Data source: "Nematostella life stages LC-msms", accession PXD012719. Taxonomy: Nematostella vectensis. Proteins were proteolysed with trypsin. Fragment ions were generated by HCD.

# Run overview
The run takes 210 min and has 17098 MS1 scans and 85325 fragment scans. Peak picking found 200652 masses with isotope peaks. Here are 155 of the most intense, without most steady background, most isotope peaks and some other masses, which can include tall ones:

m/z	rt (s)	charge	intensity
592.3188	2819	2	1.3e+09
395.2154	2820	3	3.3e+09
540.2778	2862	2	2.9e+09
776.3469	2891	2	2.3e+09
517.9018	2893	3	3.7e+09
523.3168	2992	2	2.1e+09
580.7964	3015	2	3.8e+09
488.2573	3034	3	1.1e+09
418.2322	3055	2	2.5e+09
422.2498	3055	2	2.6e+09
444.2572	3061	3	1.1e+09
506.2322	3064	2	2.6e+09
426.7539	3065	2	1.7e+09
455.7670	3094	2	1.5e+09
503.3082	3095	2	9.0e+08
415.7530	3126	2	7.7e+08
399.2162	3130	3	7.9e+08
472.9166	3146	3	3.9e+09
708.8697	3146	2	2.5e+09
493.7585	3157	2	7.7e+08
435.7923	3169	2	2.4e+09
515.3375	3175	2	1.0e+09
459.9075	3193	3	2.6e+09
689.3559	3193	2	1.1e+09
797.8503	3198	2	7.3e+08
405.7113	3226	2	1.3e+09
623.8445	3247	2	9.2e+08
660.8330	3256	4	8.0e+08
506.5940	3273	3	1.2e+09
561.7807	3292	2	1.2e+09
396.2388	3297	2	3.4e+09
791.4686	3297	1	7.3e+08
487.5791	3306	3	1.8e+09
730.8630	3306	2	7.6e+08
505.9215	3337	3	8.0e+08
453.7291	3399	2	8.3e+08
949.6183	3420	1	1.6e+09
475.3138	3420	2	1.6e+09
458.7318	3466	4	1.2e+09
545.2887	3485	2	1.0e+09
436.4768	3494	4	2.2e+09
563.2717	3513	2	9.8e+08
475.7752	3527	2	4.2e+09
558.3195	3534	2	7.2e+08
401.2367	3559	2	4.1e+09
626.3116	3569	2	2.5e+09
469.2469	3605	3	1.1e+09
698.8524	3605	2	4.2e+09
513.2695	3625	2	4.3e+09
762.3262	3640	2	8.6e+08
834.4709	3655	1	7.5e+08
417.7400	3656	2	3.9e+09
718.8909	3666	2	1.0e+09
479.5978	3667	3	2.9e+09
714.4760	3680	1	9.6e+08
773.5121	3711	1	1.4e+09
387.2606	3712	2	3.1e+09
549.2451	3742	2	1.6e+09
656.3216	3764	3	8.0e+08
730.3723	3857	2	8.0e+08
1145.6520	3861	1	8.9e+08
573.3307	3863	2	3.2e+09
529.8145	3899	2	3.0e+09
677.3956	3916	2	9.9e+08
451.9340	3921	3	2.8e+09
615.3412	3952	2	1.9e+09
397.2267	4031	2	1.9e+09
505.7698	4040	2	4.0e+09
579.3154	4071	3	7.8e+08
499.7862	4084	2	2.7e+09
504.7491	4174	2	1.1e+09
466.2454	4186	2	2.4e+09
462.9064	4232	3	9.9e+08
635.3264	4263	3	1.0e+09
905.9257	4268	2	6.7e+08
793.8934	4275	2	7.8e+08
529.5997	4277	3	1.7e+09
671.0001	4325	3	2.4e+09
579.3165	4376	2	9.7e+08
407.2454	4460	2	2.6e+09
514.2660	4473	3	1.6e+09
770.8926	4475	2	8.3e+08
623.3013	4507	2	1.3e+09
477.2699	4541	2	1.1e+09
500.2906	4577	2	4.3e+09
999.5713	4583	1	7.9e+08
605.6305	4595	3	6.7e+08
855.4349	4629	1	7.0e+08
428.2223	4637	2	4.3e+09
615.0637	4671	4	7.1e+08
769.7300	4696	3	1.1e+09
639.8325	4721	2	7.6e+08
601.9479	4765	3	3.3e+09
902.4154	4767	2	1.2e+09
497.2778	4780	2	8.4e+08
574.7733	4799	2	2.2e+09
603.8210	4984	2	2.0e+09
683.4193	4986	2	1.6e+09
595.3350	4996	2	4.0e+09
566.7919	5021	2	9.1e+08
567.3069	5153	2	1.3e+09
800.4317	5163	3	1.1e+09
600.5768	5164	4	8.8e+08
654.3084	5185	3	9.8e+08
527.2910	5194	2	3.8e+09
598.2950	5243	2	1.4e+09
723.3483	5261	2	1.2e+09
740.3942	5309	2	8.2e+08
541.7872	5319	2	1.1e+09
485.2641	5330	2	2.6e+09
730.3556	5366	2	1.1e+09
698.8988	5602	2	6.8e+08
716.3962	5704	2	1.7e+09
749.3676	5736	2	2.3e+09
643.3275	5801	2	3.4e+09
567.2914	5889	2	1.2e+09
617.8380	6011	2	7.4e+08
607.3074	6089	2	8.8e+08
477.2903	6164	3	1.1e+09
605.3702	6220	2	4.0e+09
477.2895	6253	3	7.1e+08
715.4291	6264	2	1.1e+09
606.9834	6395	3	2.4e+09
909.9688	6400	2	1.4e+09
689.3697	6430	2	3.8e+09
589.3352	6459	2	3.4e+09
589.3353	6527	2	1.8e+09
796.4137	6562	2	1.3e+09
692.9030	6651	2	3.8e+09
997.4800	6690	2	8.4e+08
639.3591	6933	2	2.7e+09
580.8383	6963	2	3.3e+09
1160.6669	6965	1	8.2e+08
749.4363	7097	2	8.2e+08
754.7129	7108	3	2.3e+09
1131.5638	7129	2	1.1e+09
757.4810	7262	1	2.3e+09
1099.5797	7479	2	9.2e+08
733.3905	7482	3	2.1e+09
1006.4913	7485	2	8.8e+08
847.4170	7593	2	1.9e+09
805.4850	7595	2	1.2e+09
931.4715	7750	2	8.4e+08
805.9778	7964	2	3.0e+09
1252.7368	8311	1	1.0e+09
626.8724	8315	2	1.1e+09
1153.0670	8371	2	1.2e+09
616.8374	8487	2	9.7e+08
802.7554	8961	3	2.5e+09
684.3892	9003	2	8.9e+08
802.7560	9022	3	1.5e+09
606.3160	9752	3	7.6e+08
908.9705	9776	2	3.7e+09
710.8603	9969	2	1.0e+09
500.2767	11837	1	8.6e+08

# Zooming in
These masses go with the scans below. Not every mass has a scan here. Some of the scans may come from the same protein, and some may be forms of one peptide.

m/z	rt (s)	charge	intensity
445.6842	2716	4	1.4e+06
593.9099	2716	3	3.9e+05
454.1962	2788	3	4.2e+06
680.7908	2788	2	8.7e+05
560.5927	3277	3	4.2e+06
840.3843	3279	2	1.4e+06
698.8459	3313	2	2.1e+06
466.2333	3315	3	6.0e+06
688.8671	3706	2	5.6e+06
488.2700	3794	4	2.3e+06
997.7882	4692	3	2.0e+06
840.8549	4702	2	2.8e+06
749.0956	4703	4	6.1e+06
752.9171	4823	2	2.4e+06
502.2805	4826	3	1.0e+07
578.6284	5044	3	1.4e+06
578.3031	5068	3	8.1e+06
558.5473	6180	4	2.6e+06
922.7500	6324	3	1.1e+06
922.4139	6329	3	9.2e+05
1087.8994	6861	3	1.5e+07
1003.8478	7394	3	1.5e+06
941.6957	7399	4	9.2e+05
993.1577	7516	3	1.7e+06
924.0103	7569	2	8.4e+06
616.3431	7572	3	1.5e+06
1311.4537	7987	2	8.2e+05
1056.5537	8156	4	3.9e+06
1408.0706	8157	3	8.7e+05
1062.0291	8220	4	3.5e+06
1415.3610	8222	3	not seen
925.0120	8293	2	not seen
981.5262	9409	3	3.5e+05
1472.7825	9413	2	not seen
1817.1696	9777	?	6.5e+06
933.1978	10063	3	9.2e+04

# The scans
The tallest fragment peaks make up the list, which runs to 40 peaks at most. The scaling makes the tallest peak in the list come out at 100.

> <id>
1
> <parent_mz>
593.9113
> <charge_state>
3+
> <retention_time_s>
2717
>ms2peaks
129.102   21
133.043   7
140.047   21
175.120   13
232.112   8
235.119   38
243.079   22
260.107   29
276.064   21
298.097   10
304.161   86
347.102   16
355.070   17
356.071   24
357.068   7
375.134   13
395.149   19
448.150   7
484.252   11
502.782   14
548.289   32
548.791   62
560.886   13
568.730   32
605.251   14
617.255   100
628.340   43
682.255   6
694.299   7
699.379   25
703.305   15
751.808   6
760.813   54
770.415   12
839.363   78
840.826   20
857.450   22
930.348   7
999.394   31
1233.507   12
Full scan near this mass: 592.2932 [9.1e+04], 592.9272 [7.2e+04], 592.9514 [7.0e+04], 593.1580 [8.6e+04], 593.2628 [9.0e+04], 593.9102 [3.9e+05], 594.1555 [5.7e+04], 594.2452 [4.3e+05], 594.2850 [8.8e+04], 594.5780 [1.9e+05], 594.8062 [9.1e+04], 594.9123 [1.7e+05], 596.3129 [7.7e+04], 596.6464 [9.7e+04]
Matches:
1) VC(cam)DATPHC(cam)PHGEDER, 0.99
Peak annotations: y1 (175.120), y2 (304.161), y5 (605.251), y7 (839.363), y8 (999.394), y9²⁺ (568.730), y10 (1233.507), y10²⁺ (617.255), y12²⁺ (703.305), y13²⁺ (760.813), y14²⁺ (840.826), y14³⁺ (560.886), b2 (260.107), b3 (375.134), y12-H2O²⁺ (694.299), y13-H2O²⁺ (751.808), a2 (232.112), int PH (235.119), int C(cam)D (276.064), int HC(cam) (298.097), int C(cam)DA (347.102), int PHC(cam) (395.149), int C(cam)DAT (448.150), Imm-C(cam) (133.043)

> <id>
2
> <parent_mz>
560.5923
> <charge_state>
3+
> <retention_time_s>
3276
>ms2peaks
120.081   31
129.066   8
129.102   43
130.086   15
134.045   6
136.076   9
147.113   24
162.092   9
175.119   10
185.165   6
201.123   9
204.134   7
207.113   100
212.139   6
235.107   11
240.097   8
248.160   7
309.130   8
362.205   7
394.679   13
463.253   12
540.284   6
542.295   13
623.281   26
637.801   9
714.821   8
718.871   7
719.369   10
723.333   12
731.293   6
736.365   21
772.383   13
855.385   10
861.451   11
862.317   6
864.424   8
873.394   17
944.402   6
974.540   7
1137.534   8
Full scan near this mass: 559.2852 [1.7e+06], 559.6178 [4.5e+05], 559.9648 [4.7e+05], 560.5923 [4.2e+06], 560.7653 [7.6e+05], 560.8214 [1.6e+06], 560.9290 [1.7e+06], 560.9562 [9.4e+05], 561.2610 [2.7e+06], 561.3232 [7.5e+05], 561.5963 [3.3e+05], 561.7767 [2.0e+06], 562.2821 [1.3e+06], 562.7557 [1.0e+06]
Matches:
1) SFNGHC(cam)LQLC(cam)TNTK, 0.99
Peak annotations: y1 (147.113), y2 (248.160), y3 (362.205), y4 (463.253), y5 (623.281), y6 (736.365), y7 (864.424), y9 (1137.534), y10²⁺ (637.801), y12²⁺ (723.333), b2 (235.107), b8 (944.402), y1-H2O (129.102), y1-NH3 (130.086), y12-NH3²⁺ (714.821), a2 (207.113), int NGH (309.130), Imm-F (120.081)

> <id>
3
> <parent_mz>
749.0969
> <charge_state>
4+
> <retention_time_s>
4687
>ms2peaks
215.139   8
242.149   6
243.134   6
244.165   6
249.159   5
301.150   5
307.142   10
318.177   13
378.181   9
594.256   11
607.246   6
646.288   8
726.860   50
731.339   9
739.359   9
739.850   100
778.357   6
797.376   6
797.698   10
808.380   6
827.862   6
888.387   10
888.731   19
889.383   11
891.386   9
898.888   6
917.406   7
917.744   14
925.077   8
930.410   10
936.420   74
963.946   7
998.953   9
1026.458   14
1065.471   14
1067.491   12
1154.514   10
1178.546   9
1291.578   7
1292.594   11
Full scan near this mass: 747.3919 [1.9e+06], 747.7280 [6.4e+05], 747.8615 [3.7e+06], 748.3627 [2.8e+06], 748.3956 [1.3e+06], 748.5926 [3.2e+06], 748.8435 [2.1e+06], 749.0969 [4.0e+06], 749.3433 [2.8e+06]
Matches:
1) AIGSGSEGAQHALQETYHQSMTLSEAC(cam)K via the M+2 peak, 0.99
Peak annotations: y2 (307.142), y3 (378.181), y5 (594.256), y7 (808.380), y9 (1026.458), y10 (1154.514), y11 (1291.578), y11²⁺ (646.288), y13²⁺ (778.357), y17²⁺ (998.953), y18²⁺ (1067.491), y21³⁺ (797.376), y24³⁺ (888.387), y25³⁺ (917.406), y26³⁺ (936.420), b3 (242.149), y25³⁺ M+1 (917.744)

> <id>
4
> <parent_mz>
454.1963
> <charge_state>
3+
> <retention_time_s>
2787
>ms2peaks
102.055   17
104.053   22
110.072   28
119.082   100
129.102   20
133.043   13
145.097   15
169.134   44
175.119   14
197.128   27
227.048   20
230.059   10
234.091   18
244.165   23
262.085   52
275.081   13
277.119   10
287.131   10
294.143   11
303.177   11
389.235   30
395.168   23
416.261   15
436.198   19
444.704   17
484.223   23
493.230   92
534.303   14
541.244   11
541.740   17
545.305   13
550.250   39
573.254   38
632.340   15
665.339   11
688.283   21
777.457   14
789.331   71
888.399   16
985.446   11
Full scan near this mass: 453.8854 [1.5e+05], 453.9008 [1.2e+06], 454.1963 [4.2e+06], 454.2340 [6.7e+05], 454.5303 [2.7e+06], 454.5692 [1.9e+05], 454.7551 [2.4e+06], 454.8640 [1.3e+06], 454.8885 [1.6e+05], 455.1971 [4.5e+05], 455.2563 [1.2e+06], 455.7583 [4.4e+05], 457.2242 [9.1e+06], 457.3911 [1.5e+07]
Matches:
1) TC(cam)NPVTDHTC(cam)R, 0.99
Peak annotations: y1 (175.119), y3 (436.198), y4 (573.254), y4²⁺ (287.131), y5 (688.283), y6 (789.331), y6²⁺ (395.168), y7 (888.399), y7²⁺ (444.704), y8 (985.446), y8²⁺ (493.230), y9²⁺ (550.250), b2 (262.085), y8-H2O²⁺ (484.223), y9-H2O²⁺ (541.244), y9-NH3²⁺ (541.740), a2 (234.091), int PV-CO (169.134), int PV (197.128), int C(cam)N (275.081), Imm-H (110.072), Imm-C(cam) (133.043)

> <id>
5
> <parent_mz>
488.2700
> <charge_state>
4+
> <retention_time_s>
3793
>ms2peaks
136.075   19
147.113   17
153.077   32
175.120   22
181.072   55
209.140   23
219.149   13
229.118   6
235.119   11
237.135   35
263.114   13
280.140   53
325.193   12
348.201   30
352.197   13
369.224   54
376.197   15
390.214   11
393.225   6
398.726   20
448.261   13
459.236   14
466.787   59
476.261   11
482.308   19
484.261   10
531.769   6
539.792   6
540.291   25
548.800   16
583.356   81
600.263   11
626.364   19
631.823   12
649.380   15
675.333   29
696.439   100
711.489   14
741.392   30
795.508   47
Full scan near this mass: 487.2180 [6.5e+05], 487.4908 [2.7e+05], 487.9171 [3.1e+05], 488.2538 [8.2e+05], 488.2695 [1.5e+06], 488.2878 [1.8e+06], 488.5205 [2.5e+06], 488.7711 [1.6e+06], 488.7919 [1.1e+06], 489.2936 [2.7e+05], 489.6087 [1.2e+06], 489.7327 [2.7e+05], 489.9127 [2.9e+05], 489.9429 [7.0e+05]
Matches:
1) KGLNVHFVSNIDGTHLAK, 0.90
Peak annotations: y1 (147.113), y6 (626.364), y7 (741.392), b6 (649.380), b6²⁺ (325.193), b7²⁺ (398.726), b8²⁺ (448.261), b10²⁺ (548.800), b7-NH3²⁺ (390.214), b10-H2O²⁺ (539.792), b10-NH3²⁺ (540.291)

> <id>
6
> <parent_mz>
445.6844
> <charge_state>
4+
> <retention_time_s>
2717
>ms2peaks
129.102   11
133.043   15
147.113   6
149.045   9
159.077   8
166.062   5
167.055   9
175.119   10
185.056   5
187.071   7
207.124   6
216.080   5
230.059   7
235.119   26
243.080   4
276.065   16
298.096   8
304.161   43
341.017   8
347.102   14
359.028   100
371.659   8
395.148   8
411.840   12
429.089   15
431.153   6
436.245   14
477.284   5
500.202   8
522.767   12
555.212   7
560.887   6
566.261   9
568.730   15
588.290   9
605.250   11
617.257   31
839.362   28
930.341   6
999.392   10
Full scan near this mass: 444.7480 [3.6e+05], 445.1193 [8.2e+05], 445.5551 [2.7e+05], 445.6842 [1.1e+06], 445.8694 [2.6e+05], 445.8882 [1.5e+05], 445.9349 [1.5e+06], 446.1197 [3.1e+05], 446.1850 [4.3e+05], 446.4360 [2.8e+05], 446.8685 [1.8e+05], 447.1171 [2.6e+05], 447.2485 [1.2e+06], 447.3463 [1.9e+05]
The same neutral mass as scan 1, at another charge and at about the same time. Recurring here: that scan's y1, y2, y5, y7, y8, y9²⁺, y10²⁺ and y14³⁺.
Matches:
1) VC(cam)DATPHC(cam)PHGEDER, 0.99
Peak annotations: y1 (175.119), y2 (304.161), y5 (605.250), y6²⁺ (371.659), y7 (839.362), y8 (999.392), y8²⁺ (500.202), y9²⁺ (568.730), y10²⁺ (617.257), y10³⁺ (411.840), y14³⁺ (560.887), int C(cam)DA (347.102), int PHC(cam) (395.148), Imm-C(cam) (133.043)

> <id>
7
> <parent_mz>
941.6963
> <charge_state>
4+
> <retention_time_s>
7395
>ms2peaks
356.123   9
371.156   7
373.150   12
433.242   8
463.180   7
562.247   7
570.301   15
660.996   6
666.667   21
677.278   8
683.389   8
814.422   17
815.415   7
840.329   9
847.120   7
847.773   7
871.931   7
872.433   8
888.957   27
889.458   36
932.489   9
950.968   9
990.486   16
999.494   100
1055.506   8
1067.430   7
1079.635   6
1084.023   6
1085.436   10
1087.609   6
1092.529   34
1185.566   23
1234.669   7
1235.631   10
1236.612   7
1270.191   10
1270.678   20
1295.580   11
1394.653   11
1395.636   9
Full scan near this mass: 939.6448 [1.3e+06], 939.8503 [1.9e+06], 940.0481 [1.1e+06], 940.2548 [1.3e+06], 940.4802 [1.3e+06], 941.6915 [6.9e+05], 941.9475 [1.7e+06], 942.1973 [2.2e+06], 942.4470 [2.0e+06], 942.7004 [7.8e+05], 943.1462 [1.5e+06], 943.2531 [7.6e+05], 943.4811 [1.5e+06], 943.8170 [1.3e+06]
Matches:
1) FGEEVDYSTGPIVWGEPGTN(deam)GQHAFYQLIHQGTK, 0.98
Peak annotations: y4 (433.242), y5 (570.301), y6 (683.389), y9 (1087.609), y10 (1234.669), y14²⁺ (814.422), y15²⁺ (871.931), y17²⁺ (950.968), y18²⁺ (999.494), y18³⁺ (666.667), y20²⁺ (1092.529), y21²⁺ (1185.566), b4 (463.180), b5 (562.247), b6 (677.278), b7 (840.329), b10 (1085.436), b12 (1295.580), b13 (1394.653), y18-H2O²⁺ (990.486), y19-NH3²⁺ (1055.506), y20-NH3²⁺ (1084.023), b10-H2O (1067.430), int PGTN(deam) (371.156), int WGE (373.150), y15²⁺ M+1 (872.433)

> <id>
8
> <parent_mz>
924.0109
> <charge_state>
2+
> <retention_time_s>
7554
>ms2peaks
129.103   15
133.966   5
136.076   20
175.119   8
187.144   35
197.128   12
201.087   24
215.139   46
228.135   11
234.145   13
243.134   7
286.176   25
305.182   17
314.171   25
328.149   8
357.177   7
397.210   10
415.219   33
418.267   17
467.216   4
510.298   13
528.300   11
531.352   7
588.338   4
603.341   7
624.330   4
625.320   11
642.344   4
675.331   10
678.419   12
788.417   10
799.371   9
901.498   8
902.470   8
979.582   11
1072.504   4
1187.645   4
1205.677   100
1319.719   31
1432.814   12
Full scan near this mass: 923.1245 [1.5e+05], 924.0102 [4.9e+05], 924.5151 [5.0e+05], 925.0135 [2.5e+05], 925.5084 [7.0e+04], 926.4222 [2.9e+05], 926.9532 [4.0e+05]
Matches:
1) TLAELNPETSLFIIASK, 0.99
Peak annotations: y2 (234.145), y3 (305.182), y4 (418.267), y5 (531.352), y6 (678.419), y9 (979.582), y11 (1205.677), y11²⁺ (603.341), y12 (1319.719), y13 (1432.814), b2 (215.139), b3 (286.176), b4 (415.219), b5 (528.300), b6 (642.344), y1-H2O (129.103), b2-H2O (197.128), b4-H2O (397.210), b6-H2O (624.330), b6-NH3 (625.320), a2 (187.144), int AE (201.087), int LN (228.135), int EL (243.134), int LAE (314.171), int PET (328.149), int ELN (357.177), int PETSLF (675.331)

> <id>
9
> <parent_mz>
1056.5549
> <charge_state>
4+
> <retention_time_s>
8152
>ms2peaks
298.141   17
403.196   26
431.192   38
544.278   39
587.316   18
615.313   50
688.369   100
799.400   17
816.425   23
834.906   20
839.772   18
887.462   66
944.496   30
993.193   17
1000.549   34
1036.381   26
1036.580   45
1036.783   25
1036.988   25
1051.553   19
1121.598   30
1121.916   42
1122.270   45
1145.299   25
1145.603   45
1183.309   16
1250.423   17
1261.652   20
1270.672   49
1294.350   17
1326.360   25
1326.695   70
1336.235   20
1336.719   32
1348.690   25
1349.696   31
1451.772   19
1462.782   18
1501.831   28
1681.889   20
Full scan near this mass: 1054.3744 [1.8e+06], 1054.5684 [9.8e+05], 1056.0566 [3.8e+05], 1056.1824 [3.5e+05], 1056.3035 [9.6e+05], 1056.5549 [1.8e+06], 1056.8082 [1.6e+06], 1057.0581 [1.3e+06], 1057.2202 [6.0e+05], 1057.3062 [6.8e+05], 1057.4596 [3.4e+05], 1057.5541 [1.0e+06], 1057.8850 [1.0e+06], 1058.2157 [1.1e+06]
Matches:
1) MIPADFLAPIETHNPISNGLHHQILLSNFLAQPEALMK via the M+2 peak, 0.55
2) MIPADFLAPIETHNPISN(deam)GLHHQILLSNFLAQPEALMK via the M+1 peak, 0.25
The extra dalton could be deamidation or an isotope peak.
Peak annotations under the best match: y6 (688.369), y7 (816.425), y8 (887.462), y9 (1000.549), y11 (1261.652), y12 (1348.690), y24²⁺ (1336.235), y28³⁺ (1051.553), y30²⁺ (1681.889), y30³⁺ (1121.598), y36³⁺ (1326.360), y7-NH3 (799.400), int PEA (298.141), int PADF (431.192), int PADFL (544.278), int PADFLA (615.313), y36³⁺ M+1 (1326.695), y12 M+1 (1349.696)

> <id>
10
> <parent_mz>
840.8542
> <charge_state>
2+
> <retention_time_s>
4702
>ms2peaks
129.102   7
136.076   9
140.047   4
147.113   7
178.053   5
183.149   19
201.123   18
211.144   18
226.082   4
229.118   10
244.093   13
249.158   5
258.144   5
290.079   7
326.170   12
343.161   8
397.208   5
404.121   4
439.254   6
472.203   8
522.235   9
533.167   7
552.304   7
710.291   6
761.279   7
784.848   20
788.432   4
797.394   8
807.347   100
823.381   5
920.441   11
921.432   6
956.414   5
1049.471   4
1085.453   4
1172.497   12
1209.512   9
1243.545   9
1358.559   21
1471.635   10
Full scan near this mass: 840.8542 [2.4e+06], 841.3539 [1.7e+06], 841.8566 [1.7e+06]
Matches:
1) DINEC(cam)EIPGMC(cam)SQK, 0.99
Peak annotations: y1 (147.113), y4 (522.235), y6 (710.291), y7 (807.347), y8 (920.441), y9 (1049.471), y10 (1209.512), b2 (229.118), b3 (343.161), b4 (472.203), b6 (761.279), y1-H2O (129.102), y2-NH3 (258.144), a2 (201.123), int IP-CO (183.149), int IP (211.144), int NE-H2O (226.082), int NE (244.093), int EC(cam) (290.079), int EIPG (397.208), int NEC(cam) (404.121), int NEC(cam)E (533.167)

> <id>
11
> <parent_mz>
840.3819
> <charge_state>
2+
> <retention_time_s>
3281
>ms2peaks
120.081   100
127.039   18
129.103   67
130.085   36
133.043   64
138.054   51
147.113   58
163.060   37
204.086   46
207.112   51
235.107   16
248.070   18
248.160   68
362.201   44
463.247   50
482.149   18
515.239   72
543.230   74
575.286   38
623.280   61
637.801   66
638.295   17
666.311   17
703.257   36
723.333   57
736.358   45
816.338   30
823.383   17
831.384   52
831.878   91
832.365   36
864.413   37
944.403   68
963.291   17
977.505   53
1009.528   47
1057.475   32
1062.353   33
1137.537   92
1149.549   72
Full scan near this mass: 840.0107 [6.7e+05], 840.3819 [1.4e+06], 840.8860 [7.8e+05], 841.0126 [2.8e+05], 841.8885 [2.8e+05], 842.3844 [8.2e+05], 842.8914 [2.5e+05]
Same neutral mass as scan 2, at another charge and at about the same time. Shared peaks include that scan's y3, y4, y5, y6, y7, y9, y10²⁺ and y12²⁺.
Matches:
1) SFNGHC(cam)LQLC(cam)TNTK, 0.99
Peak annotations: y1 (147.113), y2 (248.160), y3 (362.201), y4 (463.247), y5 (623.280), y6 (736.358), y7 (864.413), y8 (977.505), y9 (1137.537), y10²⁺ (637.801), y11²⁺ (666.311), y12²⁺ (723.333), b2 (235.107), b5 (543.230), b6 (703.257), b7 (816.338), b8 (944.403), b9 (1057.475), y1-H2O (129.103), y1-NH3 (130.085), a2 (207.112), precursor-H2O²⁺ (831.384), precursor-NH3²⁺ (831.878), Imm-F (120.081), Imm-C(cam) (133.043)

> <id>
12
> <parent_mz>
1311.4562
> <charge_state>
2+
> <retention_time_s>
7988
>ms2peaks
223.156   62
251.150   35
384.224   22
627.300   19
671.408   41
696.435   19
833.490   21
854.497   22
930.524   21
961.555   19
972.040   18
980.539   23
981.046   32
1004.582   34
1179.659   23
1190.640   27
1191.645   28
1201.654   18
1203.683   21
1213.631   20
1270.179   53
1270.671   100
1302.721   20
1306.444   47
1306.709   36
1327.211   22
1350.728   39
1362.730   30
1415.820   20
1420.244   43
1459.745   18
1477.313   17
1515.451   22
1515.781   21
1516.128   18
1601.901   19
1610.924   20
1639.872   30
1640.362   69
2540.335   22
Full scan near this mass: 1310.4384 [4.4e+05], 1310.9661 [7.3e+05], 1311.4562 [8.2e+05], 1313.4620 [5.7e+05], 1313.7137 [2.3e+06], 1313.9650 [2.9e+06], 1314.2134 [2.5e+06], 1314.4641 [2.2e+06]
Matches: no peptide assigned

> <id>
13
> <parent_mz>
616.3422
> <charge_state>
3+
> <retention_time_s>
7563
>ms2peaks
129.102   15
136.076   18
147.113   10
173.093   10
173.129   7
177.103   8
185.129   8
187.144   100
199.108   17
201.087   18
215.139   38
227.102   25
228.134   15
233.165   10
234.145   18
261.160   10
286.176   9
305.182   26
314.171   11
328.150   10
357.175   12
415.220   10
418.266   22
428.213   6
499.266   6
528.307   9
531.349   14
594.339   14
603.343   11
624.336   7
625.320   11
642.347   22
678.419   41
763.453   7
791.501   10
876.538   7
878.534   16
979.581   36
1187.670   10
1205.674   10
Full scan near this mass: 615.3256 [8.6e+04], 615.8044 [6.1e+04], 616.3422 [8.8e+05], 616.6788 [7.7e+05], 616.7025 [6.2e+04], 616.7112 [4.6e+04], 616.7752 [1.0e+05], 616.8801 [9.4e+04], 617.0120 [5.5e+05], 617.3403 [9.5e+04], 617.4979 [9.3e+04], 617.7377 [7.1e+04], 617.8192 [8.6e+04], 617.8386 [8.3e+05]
The same neutral mass as scan 8, at another charge and at about the same time. Recurring here: that scan's y2, y3, y4, y5, y6, y9, y11 and y11²⁺.
Matches:
1) TLAELNPETSLFIIASK, 0.99
Peak annotations: y1 (147.113), y2 (234.145), y3 (305.182), y4 (418.266), y5 (531.349), y6 (678.419), y7 (791.501), y8 (878.534), y9 (979.581), y11 (1205.674), y11²⁺ (603.343), b2 (215.139), b3 (286.176), b4 (415.220), b5 (528.307), b6 (642.347), y1-H2O (129.102), y11-H2O (1187.670), y11-H2O²⁺ (594.339), b6-H2O (624.336), b6-NH3 (625.320), a2 (187.144), int AE-CO (173.093), int LA (185.129), int PE-CO (199.108), int AE (201.087), int PE (227.102), int LN (228.134), int LF-CO (233.165), int LF (261.160), int LAE (314.171), int PET (328.150), int ELN (357.175), int AELN (428.213)

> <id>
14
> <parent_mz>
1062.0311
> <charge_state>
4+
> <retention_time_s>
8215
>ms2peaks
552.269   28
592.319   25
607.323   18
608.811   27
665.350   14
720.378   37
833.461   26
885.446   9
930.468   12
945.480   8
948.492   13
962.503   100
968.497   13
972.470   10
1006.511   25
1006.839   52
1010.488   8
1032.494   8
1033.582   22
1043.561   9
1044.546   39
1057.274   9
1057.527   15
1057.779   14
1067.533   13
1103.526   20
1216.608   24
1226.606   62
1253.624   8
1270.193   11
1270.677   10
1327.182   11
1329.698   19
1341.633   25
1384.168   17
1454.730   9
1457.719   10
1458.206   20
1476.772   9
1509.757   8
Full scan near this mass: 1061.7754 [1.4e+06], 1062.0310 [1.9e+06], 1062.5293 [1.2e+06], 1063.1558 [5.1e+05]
Matches:
1) EGAMSRPFGVALLFGGFDEKGPQLFHLDPSGTFIQYDAK via the M+2 peak, 0.90
Peak annotations: y11 (1226.606), y12 (1341.633), y13 (1454.730), y19²⁺ (1067.533), y22²⁺ (1253.624), y25²⁺ (1384.168), y26²⁺ (1457.719), b10 (1032.494), b11 (1103.526), b11²⁺ (552.269), b12 (1216.608), b12²⁺ (608.811), b13 (1329.698), b13²⁺ (665.350), b14 (1476.772), b26³⁺ (930.468), b28³⁺ (1006.511), precursor-NH3⁴⁺ (1057.274), b28³⁺ M+1 (1006.839), precursor-NH3⁴⁺ M+1 (1057.527), precursor-NH3⁴⁺ M+2 (1057.779)

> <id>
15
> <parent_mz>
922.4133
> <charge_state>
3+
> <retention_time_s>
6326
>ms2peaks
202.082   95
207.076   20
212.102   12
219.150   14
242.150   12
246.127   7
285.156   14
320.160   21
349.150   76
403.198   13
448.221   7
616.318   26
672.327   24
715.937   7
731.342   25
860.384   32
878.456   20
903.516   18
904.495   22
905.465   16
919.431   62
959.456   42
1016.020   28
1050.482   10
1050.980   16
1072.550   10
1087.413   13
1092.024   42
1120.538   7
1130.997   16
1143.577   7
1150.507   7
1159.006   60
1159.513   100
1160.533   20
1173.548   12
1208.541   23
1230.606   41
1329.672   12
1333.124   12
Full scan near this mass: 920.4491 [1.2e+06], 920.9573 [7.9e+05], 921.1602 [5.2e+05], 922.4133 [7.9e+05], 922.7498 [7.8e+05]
Matches:
1) SNFVGC(cam)FDPNC(cam)HVASIVEDAANNAR via the M+1 peak, 0.98
Peak annotations: y6 (616.318), y7 (731.342), y8 (860.384), y9 (959.456), y12 (1230.606), y13 (1329.672), y17²⁺ (919.431), y19²⁺ (1050.482), y21²⁺ (1159.006), y22²⁺ (1208.541), b2 (202.082), b3 (349.150), b4 (448.221), int PN (212.102), y19²⁺ M+1 (1050.980), y21²⁺ M+1 (1159.513)

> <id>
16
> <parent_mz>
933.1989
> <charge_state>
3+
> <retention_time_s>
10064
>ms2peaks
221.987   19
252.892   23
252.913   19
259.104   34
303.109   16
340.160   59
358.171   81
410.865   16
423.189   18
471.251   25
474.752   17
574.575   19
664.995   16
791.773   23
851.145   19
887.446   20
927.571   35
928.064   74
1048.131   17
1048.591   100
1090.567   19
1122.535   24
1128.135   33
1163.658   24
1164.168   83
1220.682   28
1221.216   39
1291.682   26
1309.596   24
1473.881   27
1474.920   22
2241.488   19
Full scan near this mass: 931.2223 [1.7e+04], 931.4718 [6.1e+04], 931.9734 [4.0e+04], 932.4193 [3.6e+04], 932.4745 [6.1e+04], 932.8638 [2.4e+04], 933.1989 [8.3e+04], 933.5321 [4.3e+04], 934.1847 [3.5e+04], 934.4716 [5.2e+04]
Matches: no reliable match

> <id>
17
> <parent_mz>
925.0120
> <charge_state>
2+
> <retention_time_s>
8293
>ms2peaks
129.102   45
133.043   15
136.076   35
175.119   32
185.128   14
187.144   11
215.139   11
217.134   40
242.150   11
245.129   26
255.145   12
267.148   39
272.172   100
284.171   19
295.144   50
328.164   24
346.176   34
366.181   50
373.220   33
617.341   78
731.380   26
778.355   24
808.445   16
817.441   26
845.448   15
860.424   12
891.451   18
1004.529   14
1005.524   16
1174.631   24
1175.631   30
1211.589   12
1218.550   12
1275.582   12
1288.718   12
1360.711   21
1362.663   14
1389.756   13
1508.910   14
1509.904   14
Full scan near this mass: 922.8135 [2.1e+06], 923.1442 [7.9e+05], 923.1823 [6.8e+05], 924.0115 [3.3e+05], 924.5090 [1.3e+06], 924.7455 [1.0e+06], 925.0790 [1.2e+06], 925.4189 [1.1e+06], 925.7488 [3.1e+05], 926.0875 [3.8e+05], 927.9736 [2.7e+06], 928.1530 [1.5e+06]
Matches:
1) LTPFTLGLLIAMYEHK via the M+2 peak, 0.90
Peak annotations: y2 (284.171), y6 (778.355), y7 (891.451), y8 (1004.529), y10 (1174.631), b2 (215.139), y1-H2O (129.102), y2-NH3 (267.148), y14-NH3²⁺ (808.445), a2 (187.144), int TPF-H2O (328.164), int TPF (346.176), Imm-Y (136.076), y8 M+1 (1005.524), y10 M+1 (1175.631)

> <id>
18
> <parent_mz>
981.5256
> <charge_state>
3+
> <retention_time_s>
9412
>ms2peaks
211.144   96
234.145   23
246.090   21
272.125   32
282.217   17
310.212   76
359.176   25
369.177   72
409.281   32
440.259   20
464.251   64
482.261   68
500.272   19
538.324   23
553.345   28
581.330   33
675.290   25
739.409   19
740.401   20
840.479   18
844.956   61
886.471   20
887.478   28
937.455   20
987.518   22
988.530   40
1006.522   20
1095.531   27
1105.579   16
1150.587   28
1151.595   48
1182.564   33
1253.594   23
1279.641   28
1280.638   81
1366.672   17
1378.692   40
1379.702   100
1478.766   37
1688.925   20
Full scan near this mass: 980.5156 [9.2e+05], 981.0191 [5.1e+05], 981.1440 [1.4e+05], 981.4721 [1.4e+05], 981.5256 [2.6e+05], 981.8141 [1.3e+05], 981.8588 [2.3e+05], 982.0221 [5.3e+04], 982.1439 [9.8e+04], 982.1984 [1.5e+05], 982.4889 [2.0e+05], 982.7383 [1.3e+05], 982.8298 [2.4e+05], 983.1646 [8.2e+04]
Matches:
1) AITDVINIGIGGSDLGPLMVTEALQPYGK, 0.60
Peak annotations: y4 (464.251), y9 (1006.522), y10 (1105.579), y26³⁺ (886.471), y27²⁺ (1379.702), b5 (500.272), b8 (840.479), y8-H2O (887.478), b5-H2O (482.261), b16-H2O (1478.766), b18-H2O (1688.925)

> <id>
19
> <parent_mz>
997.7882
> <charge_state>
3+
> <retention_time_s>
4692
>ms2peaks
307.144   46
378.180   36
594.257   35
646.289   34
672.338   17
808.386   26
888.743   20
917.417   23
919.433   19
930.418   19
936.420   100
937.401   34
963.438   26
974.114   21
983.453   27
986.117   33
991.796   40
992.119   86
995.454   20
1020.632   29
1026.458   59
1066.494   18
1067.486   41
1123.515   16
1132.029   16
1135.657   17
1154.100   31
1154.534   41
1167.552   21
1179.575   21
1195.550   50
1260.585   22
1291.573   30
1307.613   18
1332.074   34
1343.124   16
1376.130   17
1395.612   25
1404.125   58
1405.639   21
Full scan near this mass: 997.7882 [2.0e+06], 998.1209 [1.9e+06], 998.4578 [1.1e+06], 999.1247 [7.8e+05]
Matches:
1) AIGSGSEGAQHALQETYHQSMTLSEAC(cam)K, 0.99
Peak annotations: y2 (307.144), y3 (378.180), y5 (594.257), y7 (808.386), y9 (1026.458), y10 (1154.534), y11 (1291.573), y11²⁺ (646.289), y16²⁺ (963.438), y18²⁺ (1067.486), y21²⁺ (1195.550), y24²⁺ (1332.074), y26²⁺ (1404.125), y26³⁺ (936.420), y27³⁺ (974.114), b11 (995.454), b12 (1066.494), b13 (1179.575), b14 (1307.613), b18²⁺ (919.433), b19²⁺ (983.453), b26²⁺ (1343.124), y26-NH3²⁺ (1395.612), precursor-H2O³⁺ (991.796), precursor-NH3³⁺ (992.119)

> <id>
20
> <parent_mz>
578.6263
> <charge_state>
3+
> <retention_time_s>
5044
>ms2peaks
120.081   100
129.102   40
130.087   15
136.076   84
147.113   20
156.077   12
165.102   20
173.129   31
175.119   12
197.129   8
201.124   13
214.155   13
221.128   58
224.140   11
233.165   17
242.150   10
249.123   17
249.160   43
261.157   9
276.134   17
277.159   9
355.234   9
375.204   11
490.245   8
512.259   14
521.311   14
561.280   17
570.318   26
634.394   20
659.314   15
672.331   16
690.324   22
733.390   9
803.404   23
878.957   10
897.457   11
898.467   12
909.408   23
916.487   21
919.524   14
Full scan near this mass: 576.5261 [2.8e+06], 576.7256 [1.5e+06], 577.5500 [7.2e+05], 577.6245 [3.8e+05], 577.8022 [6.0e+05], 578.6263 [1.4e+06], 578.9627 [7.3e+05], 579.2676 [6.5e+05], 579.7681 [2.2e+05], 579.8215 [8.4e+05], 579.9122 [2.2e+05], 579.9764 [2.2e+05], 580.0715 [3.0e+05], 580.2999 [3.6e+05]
Matches:
1) VTSHDSSTN(deam)GLINFIK, 0.85
Peak annotations: y1 (147.113), y4 (521.311), y4²⁺ (261.157), y5 (634.394), y8 (919.524), b2 (201.124), y1-H2O (129.102), y1-NH3 (130.087), a2 (173.129), int INF (375.204), Imm-F (120.081)

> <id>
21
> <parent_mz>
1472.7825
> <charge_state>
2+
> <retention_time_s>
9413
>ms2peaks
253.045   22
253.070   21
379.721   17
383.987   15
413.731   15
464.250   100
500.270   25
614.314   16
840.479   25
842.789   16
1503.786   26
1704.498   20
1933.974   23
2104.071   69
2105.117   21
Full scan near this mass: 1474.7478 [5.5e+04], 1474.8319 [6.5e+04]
Matches:
1) AITDVINIGIGGSDLGPLMVTEALQPYGK via the M+2 peak, 0.60
Peak annotations: y4 (464.250), y14 (1503.786), b5 (500.270), b8 (840.479)

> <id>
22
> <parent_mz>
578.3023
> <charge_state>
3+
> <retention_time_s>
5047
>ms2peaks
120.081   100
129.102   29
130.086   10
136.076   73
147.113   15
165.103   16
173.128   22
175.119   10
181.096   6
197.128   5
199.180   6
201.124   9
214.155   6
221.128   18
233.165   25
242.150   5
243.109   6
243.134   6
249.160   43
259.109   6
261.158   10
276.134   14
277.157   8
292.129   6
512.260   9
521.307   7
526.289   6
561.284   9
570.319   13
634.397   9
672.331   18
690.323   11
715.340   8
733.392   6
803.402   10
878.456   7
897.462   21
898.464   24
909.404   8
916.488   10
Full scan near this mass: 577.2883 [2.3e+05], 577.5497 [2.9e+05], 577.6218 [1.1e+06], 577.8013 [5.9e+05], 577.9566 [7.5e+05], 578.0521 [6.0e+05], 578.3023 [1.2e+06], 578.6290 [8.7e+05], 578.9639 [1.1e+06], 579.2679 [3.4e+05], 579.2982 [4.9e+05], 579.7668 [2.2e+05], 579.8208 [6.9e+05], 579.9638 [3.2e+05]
Relative to scan 20, the neutral mass is about 0.97 Da lighter. Recurring here: that scan's b2, y1, y4, y4²⁺ and y5.
Matches:
1) VTSHDSSTNGLINFIK, 0.90
Peak annotations: y1 (147.113), y4 (521.307), y4²⁺ (261.158), y5 (634.397), b2 (201.124), y1-H2O (129.102), y1-NH3 (130.086), a2 (173.128), Imm-F (120.081)

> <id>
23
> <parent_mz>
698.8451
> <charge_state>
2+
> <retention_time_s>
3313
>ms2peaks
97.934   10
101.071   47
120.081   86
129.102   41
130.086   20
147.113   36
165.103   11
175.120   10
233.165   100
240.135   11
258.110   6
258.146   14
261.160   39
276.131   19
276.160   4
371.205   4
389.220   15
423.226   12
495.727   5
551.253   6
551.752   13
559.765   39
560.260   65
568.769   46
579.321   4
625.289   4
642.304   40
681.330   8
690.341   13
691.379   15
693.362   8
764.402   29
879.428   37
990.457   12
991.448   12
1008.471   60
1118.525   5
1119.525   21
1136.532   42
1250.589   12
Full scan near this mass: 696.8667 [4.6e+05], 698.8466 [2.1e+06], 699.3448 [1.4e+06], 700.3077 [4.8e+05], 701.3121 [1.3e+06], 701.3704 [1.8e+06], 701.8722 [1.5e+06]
Matches:
1) LFQEDANRFEK, 0.99
Peak annotations: y1 (147.113), y2 (276.160), y3 (423.226), y4 (579.321), y5 (693.362), y6 (764.402), y7 (879.428), y8 (1008.471), y9 (1136.532), y9²⁺ (568.769), y10²⁺ (642.304), b2 (261.160), b3 (389.220), b10 (1250.589), y1-H2O (129.102), y1-NH3 (130.086), y2-H2O (258.146), y8-H2O (990.457), y8-NH3 (991.448), y8-H2O²⁺ (495.727), y9-H2O (1118.525), y9-NH3 (1119.525), y9-H2O²⁺ (559.765), y9-NH3²⁺ (560.260), b3-H2O (371.205), a2 (233.165), precursor-NH3²⁺ (690.341), int QE (258.110), Imm-Q (101.071), Imm-F (120.081)

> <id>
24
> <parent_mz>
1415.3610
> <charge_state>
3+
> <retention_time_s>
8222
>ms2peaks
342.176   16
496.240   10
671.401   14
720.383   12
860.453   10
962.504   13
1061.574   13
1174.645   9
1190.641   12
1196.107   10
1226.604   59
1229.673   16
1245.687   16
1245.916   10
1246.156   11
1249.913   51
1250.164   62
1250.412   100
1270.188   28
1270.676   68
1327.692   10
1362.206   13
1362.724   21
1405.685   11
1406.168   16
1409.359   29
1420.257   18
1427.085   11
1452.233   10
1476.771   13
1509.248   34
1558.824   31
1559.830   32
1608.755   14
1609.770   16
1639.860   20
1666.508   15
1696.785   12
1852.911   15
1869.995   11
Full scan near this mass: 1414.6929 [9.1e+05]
Matches:
1) EGAMSRPFGVALLFGGFDEKGPQLFHLDPSGTFIQYDAK via the M+1 peak, 0.50
2) EGAMSRPFGVALLFGGFDEKGPQ(deam)LFHLDPSGTFIQYDAK, 0.10
The extra dalton could be deamidation or an isotope peak.
Peak annotations under the best match: y4 (496.240), y11 (1226.604), y21²⁺ (1196.107), b14 (1476.771), b18 (1852.911), b28²⁺ (1509.248), precursor-NH3³⁺ (1409.359)

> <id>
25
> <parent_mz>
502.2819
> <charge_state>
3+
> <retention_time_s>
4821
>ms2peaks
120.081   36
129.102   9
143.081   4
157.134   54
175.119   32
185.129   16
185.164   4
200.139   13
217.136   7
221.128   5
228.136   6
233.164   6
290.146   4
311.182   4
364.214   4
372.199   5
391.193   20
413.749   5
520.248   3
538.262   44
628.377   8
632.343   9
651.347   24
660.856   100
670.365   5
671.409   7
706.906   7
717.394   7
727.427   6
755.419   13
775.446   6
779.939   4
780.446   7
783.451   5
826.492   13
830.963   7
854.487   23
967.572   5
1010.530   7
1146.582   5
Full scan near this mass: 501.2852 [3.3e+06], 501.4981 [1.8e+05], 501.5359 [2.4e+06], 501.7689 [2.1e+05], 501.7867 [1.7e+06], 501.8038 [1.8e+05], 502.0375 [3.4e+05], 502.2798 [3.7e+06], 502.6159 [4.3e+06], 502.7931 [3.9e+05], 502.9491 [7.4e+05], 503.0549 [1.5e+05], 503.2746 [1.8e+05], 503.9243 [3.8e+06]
Matches:
1) ALGPRPYVLFTDR, 0.99
Peak annotations: y1 (175.119), y2 (290.146), y3 (391.193), y4 (538.262), y5 (651.347), y8 (1010.530), y10²⁺ (632.343), y11²⁺ (660.856), y12²⁺ (717.394), b2 (185.129), b7 (755.419), b8 (854.487), b9 (967.572), y4-H2O (520.248), a2 (157.134), a7 (727.427), a8 (826.492), int GPR (311.182), Imm-F (120.081)

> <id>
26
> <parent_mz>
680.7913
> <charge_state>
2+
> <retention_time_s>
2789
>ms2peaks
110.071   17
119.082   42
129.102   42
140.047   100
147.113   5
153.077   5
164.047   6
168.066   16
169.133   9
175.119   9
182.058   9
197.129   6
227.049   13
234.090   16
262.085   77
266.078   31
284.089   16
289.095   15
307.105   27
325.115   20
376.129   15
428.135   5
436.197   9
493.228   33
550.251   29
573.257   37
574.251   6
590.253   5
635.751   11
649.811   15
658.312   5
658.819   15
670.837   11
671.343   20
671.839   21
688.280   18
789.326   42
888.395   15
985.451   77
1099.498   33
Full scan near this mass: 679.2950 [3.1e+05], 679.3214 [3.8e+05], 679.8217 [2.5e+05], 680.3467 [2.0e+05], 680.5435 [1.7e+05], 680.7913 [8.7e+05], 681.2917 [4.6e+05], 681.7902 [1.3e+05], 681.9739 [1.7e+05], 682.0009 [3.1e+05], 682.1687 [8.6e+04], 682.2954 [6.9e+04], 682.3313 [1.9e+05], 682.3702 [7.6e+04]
The same neutral mass as scan 4, at another charge and at about the same time. Recurring here: scan 4's y3, y4, y5, y6, y7, y8, y8²⁺ and y9²⁺.
Matches:
1) TC(cam)NPVTDHTC(cam)R, 0.99
Peak annotations: y1 (175.119), y3 (436.197), y4 (573.257), y5 (688.280), y6 (789.326), y7 (888.395), y8 (985.451), y8²⁺ (493.228), y9 (1099.498), y9²⁺ (550.251), b2 (262.085), b3 (376.129), a2 (234.090), int PV-CO (169.133), int PV (197.129), Imm-H (110.071)

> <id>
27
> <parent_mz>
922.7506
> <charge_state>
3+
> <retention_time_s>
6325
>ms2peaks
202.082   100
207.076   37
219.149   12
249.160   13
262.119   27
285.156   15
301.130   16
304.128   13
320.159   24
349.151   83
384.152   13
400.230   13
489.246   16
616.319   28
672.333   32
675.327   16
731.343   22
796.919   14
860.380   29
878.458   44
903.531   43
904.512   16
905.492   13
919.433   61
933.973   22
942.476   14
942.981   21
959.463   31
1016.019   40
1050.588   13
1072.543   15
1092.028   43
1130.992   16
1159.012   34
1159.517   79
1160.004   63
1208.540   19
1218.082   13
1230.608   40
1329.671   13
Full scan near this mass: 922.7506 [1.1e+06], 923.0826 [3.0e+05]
Matches:
1) SNFVGC(cam)FDPNC(cam)HVASIVEDAANNAR via the M+2 peak, 0.90
Peak annotations: y6 (616.319), y7 (731.343), y8 (860.380), y9 (959.463), y10 (1072.543), y12 (1230.608), y13 (1329.671), y17²⁺ (919.433), y21²⁺ (1159.012), y22²⁺ (1208.540), b2 (202.082), b3 (349.151), int NF (262.119), y21²⁺ M+1 (1159.517)

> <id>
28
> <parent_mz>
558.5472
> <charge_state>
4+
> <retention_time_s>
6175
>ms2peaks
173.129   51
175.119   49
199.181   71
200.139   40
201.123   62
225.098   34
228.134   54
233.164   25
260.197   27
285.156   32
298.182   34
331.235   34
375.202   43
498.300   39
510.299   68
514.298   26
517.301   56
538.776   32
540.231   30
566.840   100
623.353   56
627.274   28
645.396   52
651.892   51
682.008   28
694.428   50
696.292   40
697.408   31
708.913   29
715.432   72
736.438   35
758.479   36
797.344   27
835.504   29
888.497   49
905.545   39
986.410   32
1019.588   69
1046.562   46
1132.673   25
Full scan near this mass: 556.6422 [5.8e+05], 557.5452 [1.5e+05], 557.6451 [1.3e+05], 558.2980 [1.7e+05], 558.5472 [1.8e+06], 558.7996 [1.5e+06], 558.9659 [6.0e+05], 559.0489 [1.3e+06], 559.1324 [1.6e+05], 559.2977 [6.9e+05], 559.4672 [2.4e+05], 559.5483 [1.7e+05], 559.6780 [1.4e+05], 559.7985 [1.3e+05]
Compared with scan 22, this peptide measures about 498.27 Da heavier. Shared peaks include scan 22's b2. Shifted by that mass, divided by the ion's charge: that scan's y1 to 645.396 (y6 here), y4 to 1019.588 (y9 here), y4²⁺ to 510.299 (y9²⁺ here), y5 to 1132.673 (y10 here).
Matches:
1) VTSHDSSTNGLINFIKGEAKL, 0.99
Peak annotations: y2 (260.197), y3 (331.235), y5 (517.301), y6 (645.396), y7 (758.479), y8 (905.545), y9 (1019.588), y9²⁺ (510.299), y10 (1132.673), y10²⁺ (566.840), y12²⁺ (651.892), y13²⁺ (708.913), b2 (201.123), b6 (627.274), b10 (986.410), b7-H2O (696.292), b8-H2O (797.344), a2 (173.129), int AK (200.139), int SH (225.098), int IN (228.134), int NGL (285.156), int INF (375.202)

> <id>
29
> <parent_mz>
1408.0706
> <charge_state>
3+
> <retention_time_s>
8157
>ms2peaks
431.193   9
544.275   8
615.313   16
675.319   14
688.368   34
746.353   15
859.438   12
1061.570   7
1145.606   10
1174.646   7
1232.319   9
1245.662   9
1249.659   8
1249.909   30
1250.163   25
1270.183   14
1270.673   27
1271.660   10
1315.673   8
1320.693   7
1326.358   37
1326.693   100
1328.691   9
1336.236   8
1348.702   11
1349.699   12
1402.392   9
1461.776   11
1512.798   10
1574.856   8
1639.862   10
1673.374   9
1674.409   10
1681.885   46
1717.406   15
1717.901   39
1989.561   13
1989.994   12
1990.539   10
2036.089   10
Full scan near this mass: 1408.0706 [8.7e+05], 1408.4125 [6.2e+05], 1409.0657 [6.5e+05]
Matches:
1) MIPADFLAPIETHNPISNGLHHQILLSNFLAQPEALMK via the M+1 peak, 0.60
Peak annotations: y6 (688.368), y12 (1348.702), y13 (1461.776), y14 (1574.856), y30²⁺ (1681.885), y31²⁺ (1717.406), y36³⁺ (1326.358), b6 (675.319), b8 (859.438), y30-NH3²⁺ (1673.374), b24-NH3²⁺ (1315.673), int PADF (431.193), int PADFL (544.275), int PADFLA (615.313), y36³⁺ M+1 (1326.693), y12 M+1 (1349.699), y31²⁺ M+1 (1717.901)

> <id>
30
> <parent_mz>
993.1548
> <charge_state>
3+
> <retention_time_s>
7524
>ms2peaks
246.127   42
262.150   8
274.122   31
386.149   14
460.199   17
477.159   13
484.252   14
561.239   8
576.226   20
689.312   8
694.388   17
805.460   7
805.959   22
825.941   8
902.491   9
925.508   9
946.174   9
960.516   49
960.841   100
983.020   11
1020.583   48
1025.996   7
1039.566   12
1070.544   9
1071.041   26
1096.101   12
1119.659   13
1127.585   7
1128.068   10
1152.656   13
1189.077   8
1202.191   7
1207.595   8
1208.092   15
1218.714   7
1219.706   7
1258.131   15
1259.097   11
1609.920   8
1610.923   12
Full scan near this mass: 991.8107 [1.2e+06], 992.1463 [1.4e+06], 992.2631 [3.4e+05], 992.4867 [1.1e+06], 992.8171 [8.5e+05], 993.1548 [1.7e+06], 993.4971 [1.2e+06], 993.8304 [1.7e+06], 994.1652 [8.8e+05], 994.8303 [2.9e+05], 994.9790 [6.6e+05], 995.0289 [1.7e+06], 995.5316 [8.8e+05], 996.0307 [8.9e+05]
Matches:
1) VVIN(deam)TGIDNPTAITVFEDHIYWTDSR, 0.15
2) VVINTGIDN(deam)PTAITVFEDHIYWTDSR, 0.15
Positional isomers that this scan does not fully resolve.
Peak annotations under the best match: y2 (262.150), y17²⁺ (1025.996)

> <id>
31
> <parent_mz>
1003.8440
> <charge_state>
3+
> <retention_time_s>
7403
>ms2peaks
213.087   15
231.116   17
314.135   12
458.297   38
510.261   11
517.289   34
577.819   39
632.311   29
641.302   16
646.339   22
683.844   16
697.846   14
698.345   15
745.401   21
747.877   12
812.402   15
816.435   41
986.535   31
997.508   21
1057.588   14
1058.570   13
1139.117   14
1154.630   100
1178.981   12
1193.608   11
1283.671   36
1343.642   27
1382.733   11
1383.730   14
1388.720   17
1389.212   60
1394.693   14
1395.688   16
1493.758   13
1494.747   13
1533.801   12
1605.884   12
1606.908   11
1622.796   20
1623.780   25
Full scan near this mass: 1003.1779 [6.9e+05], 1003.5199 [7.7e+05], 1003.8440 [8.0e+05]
Matches:
1) MVPDTTIETVHETGLVEPAGLAIDWVGR via the M+3 peak, 0.90
Peak annotations: y4 (517.289), y5 (632.311), y6 (745.401), y7 (816.435), y9 (986.535), y10 (1057.588), y11 (1154.630), y11²⁺ (577.819), y12 (1283.671), y13 (1382.733), y26²⁺ (1388.720), b2 (231.116), int PD (213.087), int PDT (314.135), y13 M+1 (1383.730), y26²⁺ M+1 (1389.212)

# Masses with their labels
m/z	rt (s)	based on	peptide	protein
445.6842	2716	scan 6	VC(cam)DATPHC(cam)PHGEDER	EGF-like domain-containing protein (A7RXB8)
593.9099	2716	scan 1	VC(cam)DATPHC(cam)PHGEDER	EGF-like domain-containing protein (A7RXB8)
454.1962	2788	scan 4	TC(cam)NPVTDHTC(cam)R	EGF-like domain-containing protein (A7RXB8)
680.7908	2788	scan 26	TC(cam)NPVTDHTC(cam)R	EGF-like domain-containing protein (A7RXB8)
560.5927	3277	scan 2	SFNGHC(cam)LQLC(cam)TNTK	EGF-like domain-containing protein (A7RXB8)
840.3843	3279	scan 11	SFNGHC(cam)LQLC(cam)TNTK	EGF-like domain-containing protein (A7RXB8)
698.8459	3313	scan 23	LFQEDANRFEK	Glucose-6-phosphate isomerase (A7SGU1)
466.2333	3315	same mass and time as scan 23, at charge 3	LFQEDANRFEK	Glucose-6-phosphate isomerase (A7SGU1)
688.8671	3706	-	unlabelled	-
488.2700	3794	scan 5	KGLNVHFVSNIDGTHLAK	Glucose-6-phosphate isomerase (A7SGU1)
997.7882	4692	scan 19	AIGSGSEGAQHALQETYHQSMTLSEAC(cam)K	Proteasome subunit alpha type (A7S9Y7)
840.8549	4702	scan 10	DINEC(cam)EIPGMC(cam)SQK	EGF-like domain-containing protein (A7RXB8)
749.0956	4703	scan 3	AIGSGSEGAQHALQETYHQSMTLSEAC(cam)K via the M+2 peak	Proteasome subunit alpha type (A7S9Y7)
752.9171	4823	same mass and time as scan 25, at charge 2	ALGPRPYVLFTDR	EGF-like domain-containing protein (A7RXB8)
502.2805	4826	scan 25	ALGPRPYVLFTDR	EGF-like domain-containing protein (A7RXB8)
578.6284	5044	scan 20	VTSHDSSTN(deam)GLINFIK	Glucose-6-phosphate isomerase (A7SGU1)
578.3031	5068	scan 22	VTSHDSSTNGLINFIK	Glucose-6-phosphate isomerase (A7SGU1)
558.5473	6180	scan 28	VTSHDSSTNGLINFIKGEAKL	Glucose-6-phosphate isomerase (A7SGU1)
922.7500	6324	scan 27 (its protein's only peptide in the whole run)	SNFVGC(cam)FDPNC(cam)HVASIVEDAANNAR via the M+2 peak	Protein-serine/threonine kinase (A7S223) (rests on one peptide)
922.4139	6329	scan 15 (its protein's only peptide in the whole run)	SNFVGC(cam)FDPNC(cam)HVASIVEDAANNAR via the M+1 peak	Protein-serine/threonine kinase (A7S223) (rests on one peptide)
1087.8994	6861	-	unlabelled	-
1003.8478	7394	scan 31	MVPDTTIETVHETGLVEPAGLAIDWVGR via the M+3 peak	EGF-like domain-containing protein (A7RXB8)
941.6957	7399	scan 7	FGEEVDYSTGPIVWGEPGTN(deam)GQHAFYQLIHQGTK	Glucose-6-phosphate isomerase (A7SGU1)
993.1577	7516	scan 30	VVIN(deam)TGIDNPTAITVFEDHIYWTDSR (only a guess)	EGF-like domain-containing protein (A7RXB8), if the peptide is right
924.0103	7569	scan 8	TLAELNPETSLFIIASK	Glucose-6-phosphate isomerase (A7SGU1)
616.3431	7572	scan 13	TLAELNPETSLFIIASK	Glucose-6-phosphate isomerase (A7SGU1)
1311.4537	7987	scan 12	unlabelled	-
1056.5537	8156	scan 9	MIPADFLAPIETHNPISNGLHHQILLSNFLAQPEALMK via the M+2 peak (uncertain)	Glucose-6-phosphate isomerase (A7SGU1)
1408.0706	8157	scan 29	MIPADFLAPIETHNPISNGLHHQILLSNFLAQPEALMK via the M+1 peak (uncertain)	Glucose-6-phosphate isomerase (A7SGU1), if the peptide is right
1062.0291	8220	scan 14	EGAMSRPFGVALLFGGFDEKGPQLFHLDPSGTFIQYDAK via the M+2 peak	Proteasome subunit alpha type (A7S9Y7)
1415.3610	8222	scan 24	EGAMSRPFGVALLFGGFDEKGPQLFHLDPSGTFIQYDAK via the M+1 peak (only a guess)	Proteasome subunit alpha type (A7S9Y7), if the peptide is right
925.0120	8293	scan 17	LTPFTLGLLIAMYEHK via the M+2 peak	Glucose-6-phosphate isomerase (A7SGU1)
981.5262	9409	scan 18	AITDVINIGIGGSDLGPLMVTEALQPYGK (uncertain)	Glucose-6-phosphate isomerase (A7SGU1), if the peptide is right
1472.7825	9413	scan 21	AITDVINIGIGGSDLGPLMVTEALQPYGK via the M+2 peak (uncertain)	Glucose-6-phosphate isomerase (A7SGU1), if the peptide is right
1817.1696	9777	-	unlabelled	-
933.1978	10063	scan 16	unlabelled	-

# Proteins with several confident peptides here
- Scans 1, 2, 4, 6, 10, 11, 25, 26 and 31: 6 peptides of EGF-like domain-containing protein (NEMVEDRAFT_v1g96560, A7RXB8). These scans cover residues 119-129, 272-286, 295-308, 330-343, 370-382 and 432-459 of its 678 residues. Scan 30 may belong here too.
- Scans 3, 14 and 19: 2 peptides of Proteasome subunit alpha type (NEMVEDRAFT_v1g168163, A7S9Y7). These scans cover residues 130-196 of its 242 residues. Scan 24 may belong here too.
- Scans 5, 7, 8, 9, 13, 17, 20, 22, 23 and 28: 8 peptides of Glucose-6-phosphate isomerase (NEMVEDRAFT_v1g189712, A7SGU1). These scans cover residues 29-39, 177-211, 369-440, 484-499 and 537-557 of its 557 residues. Scans 18, 21 and 29 may belong here too.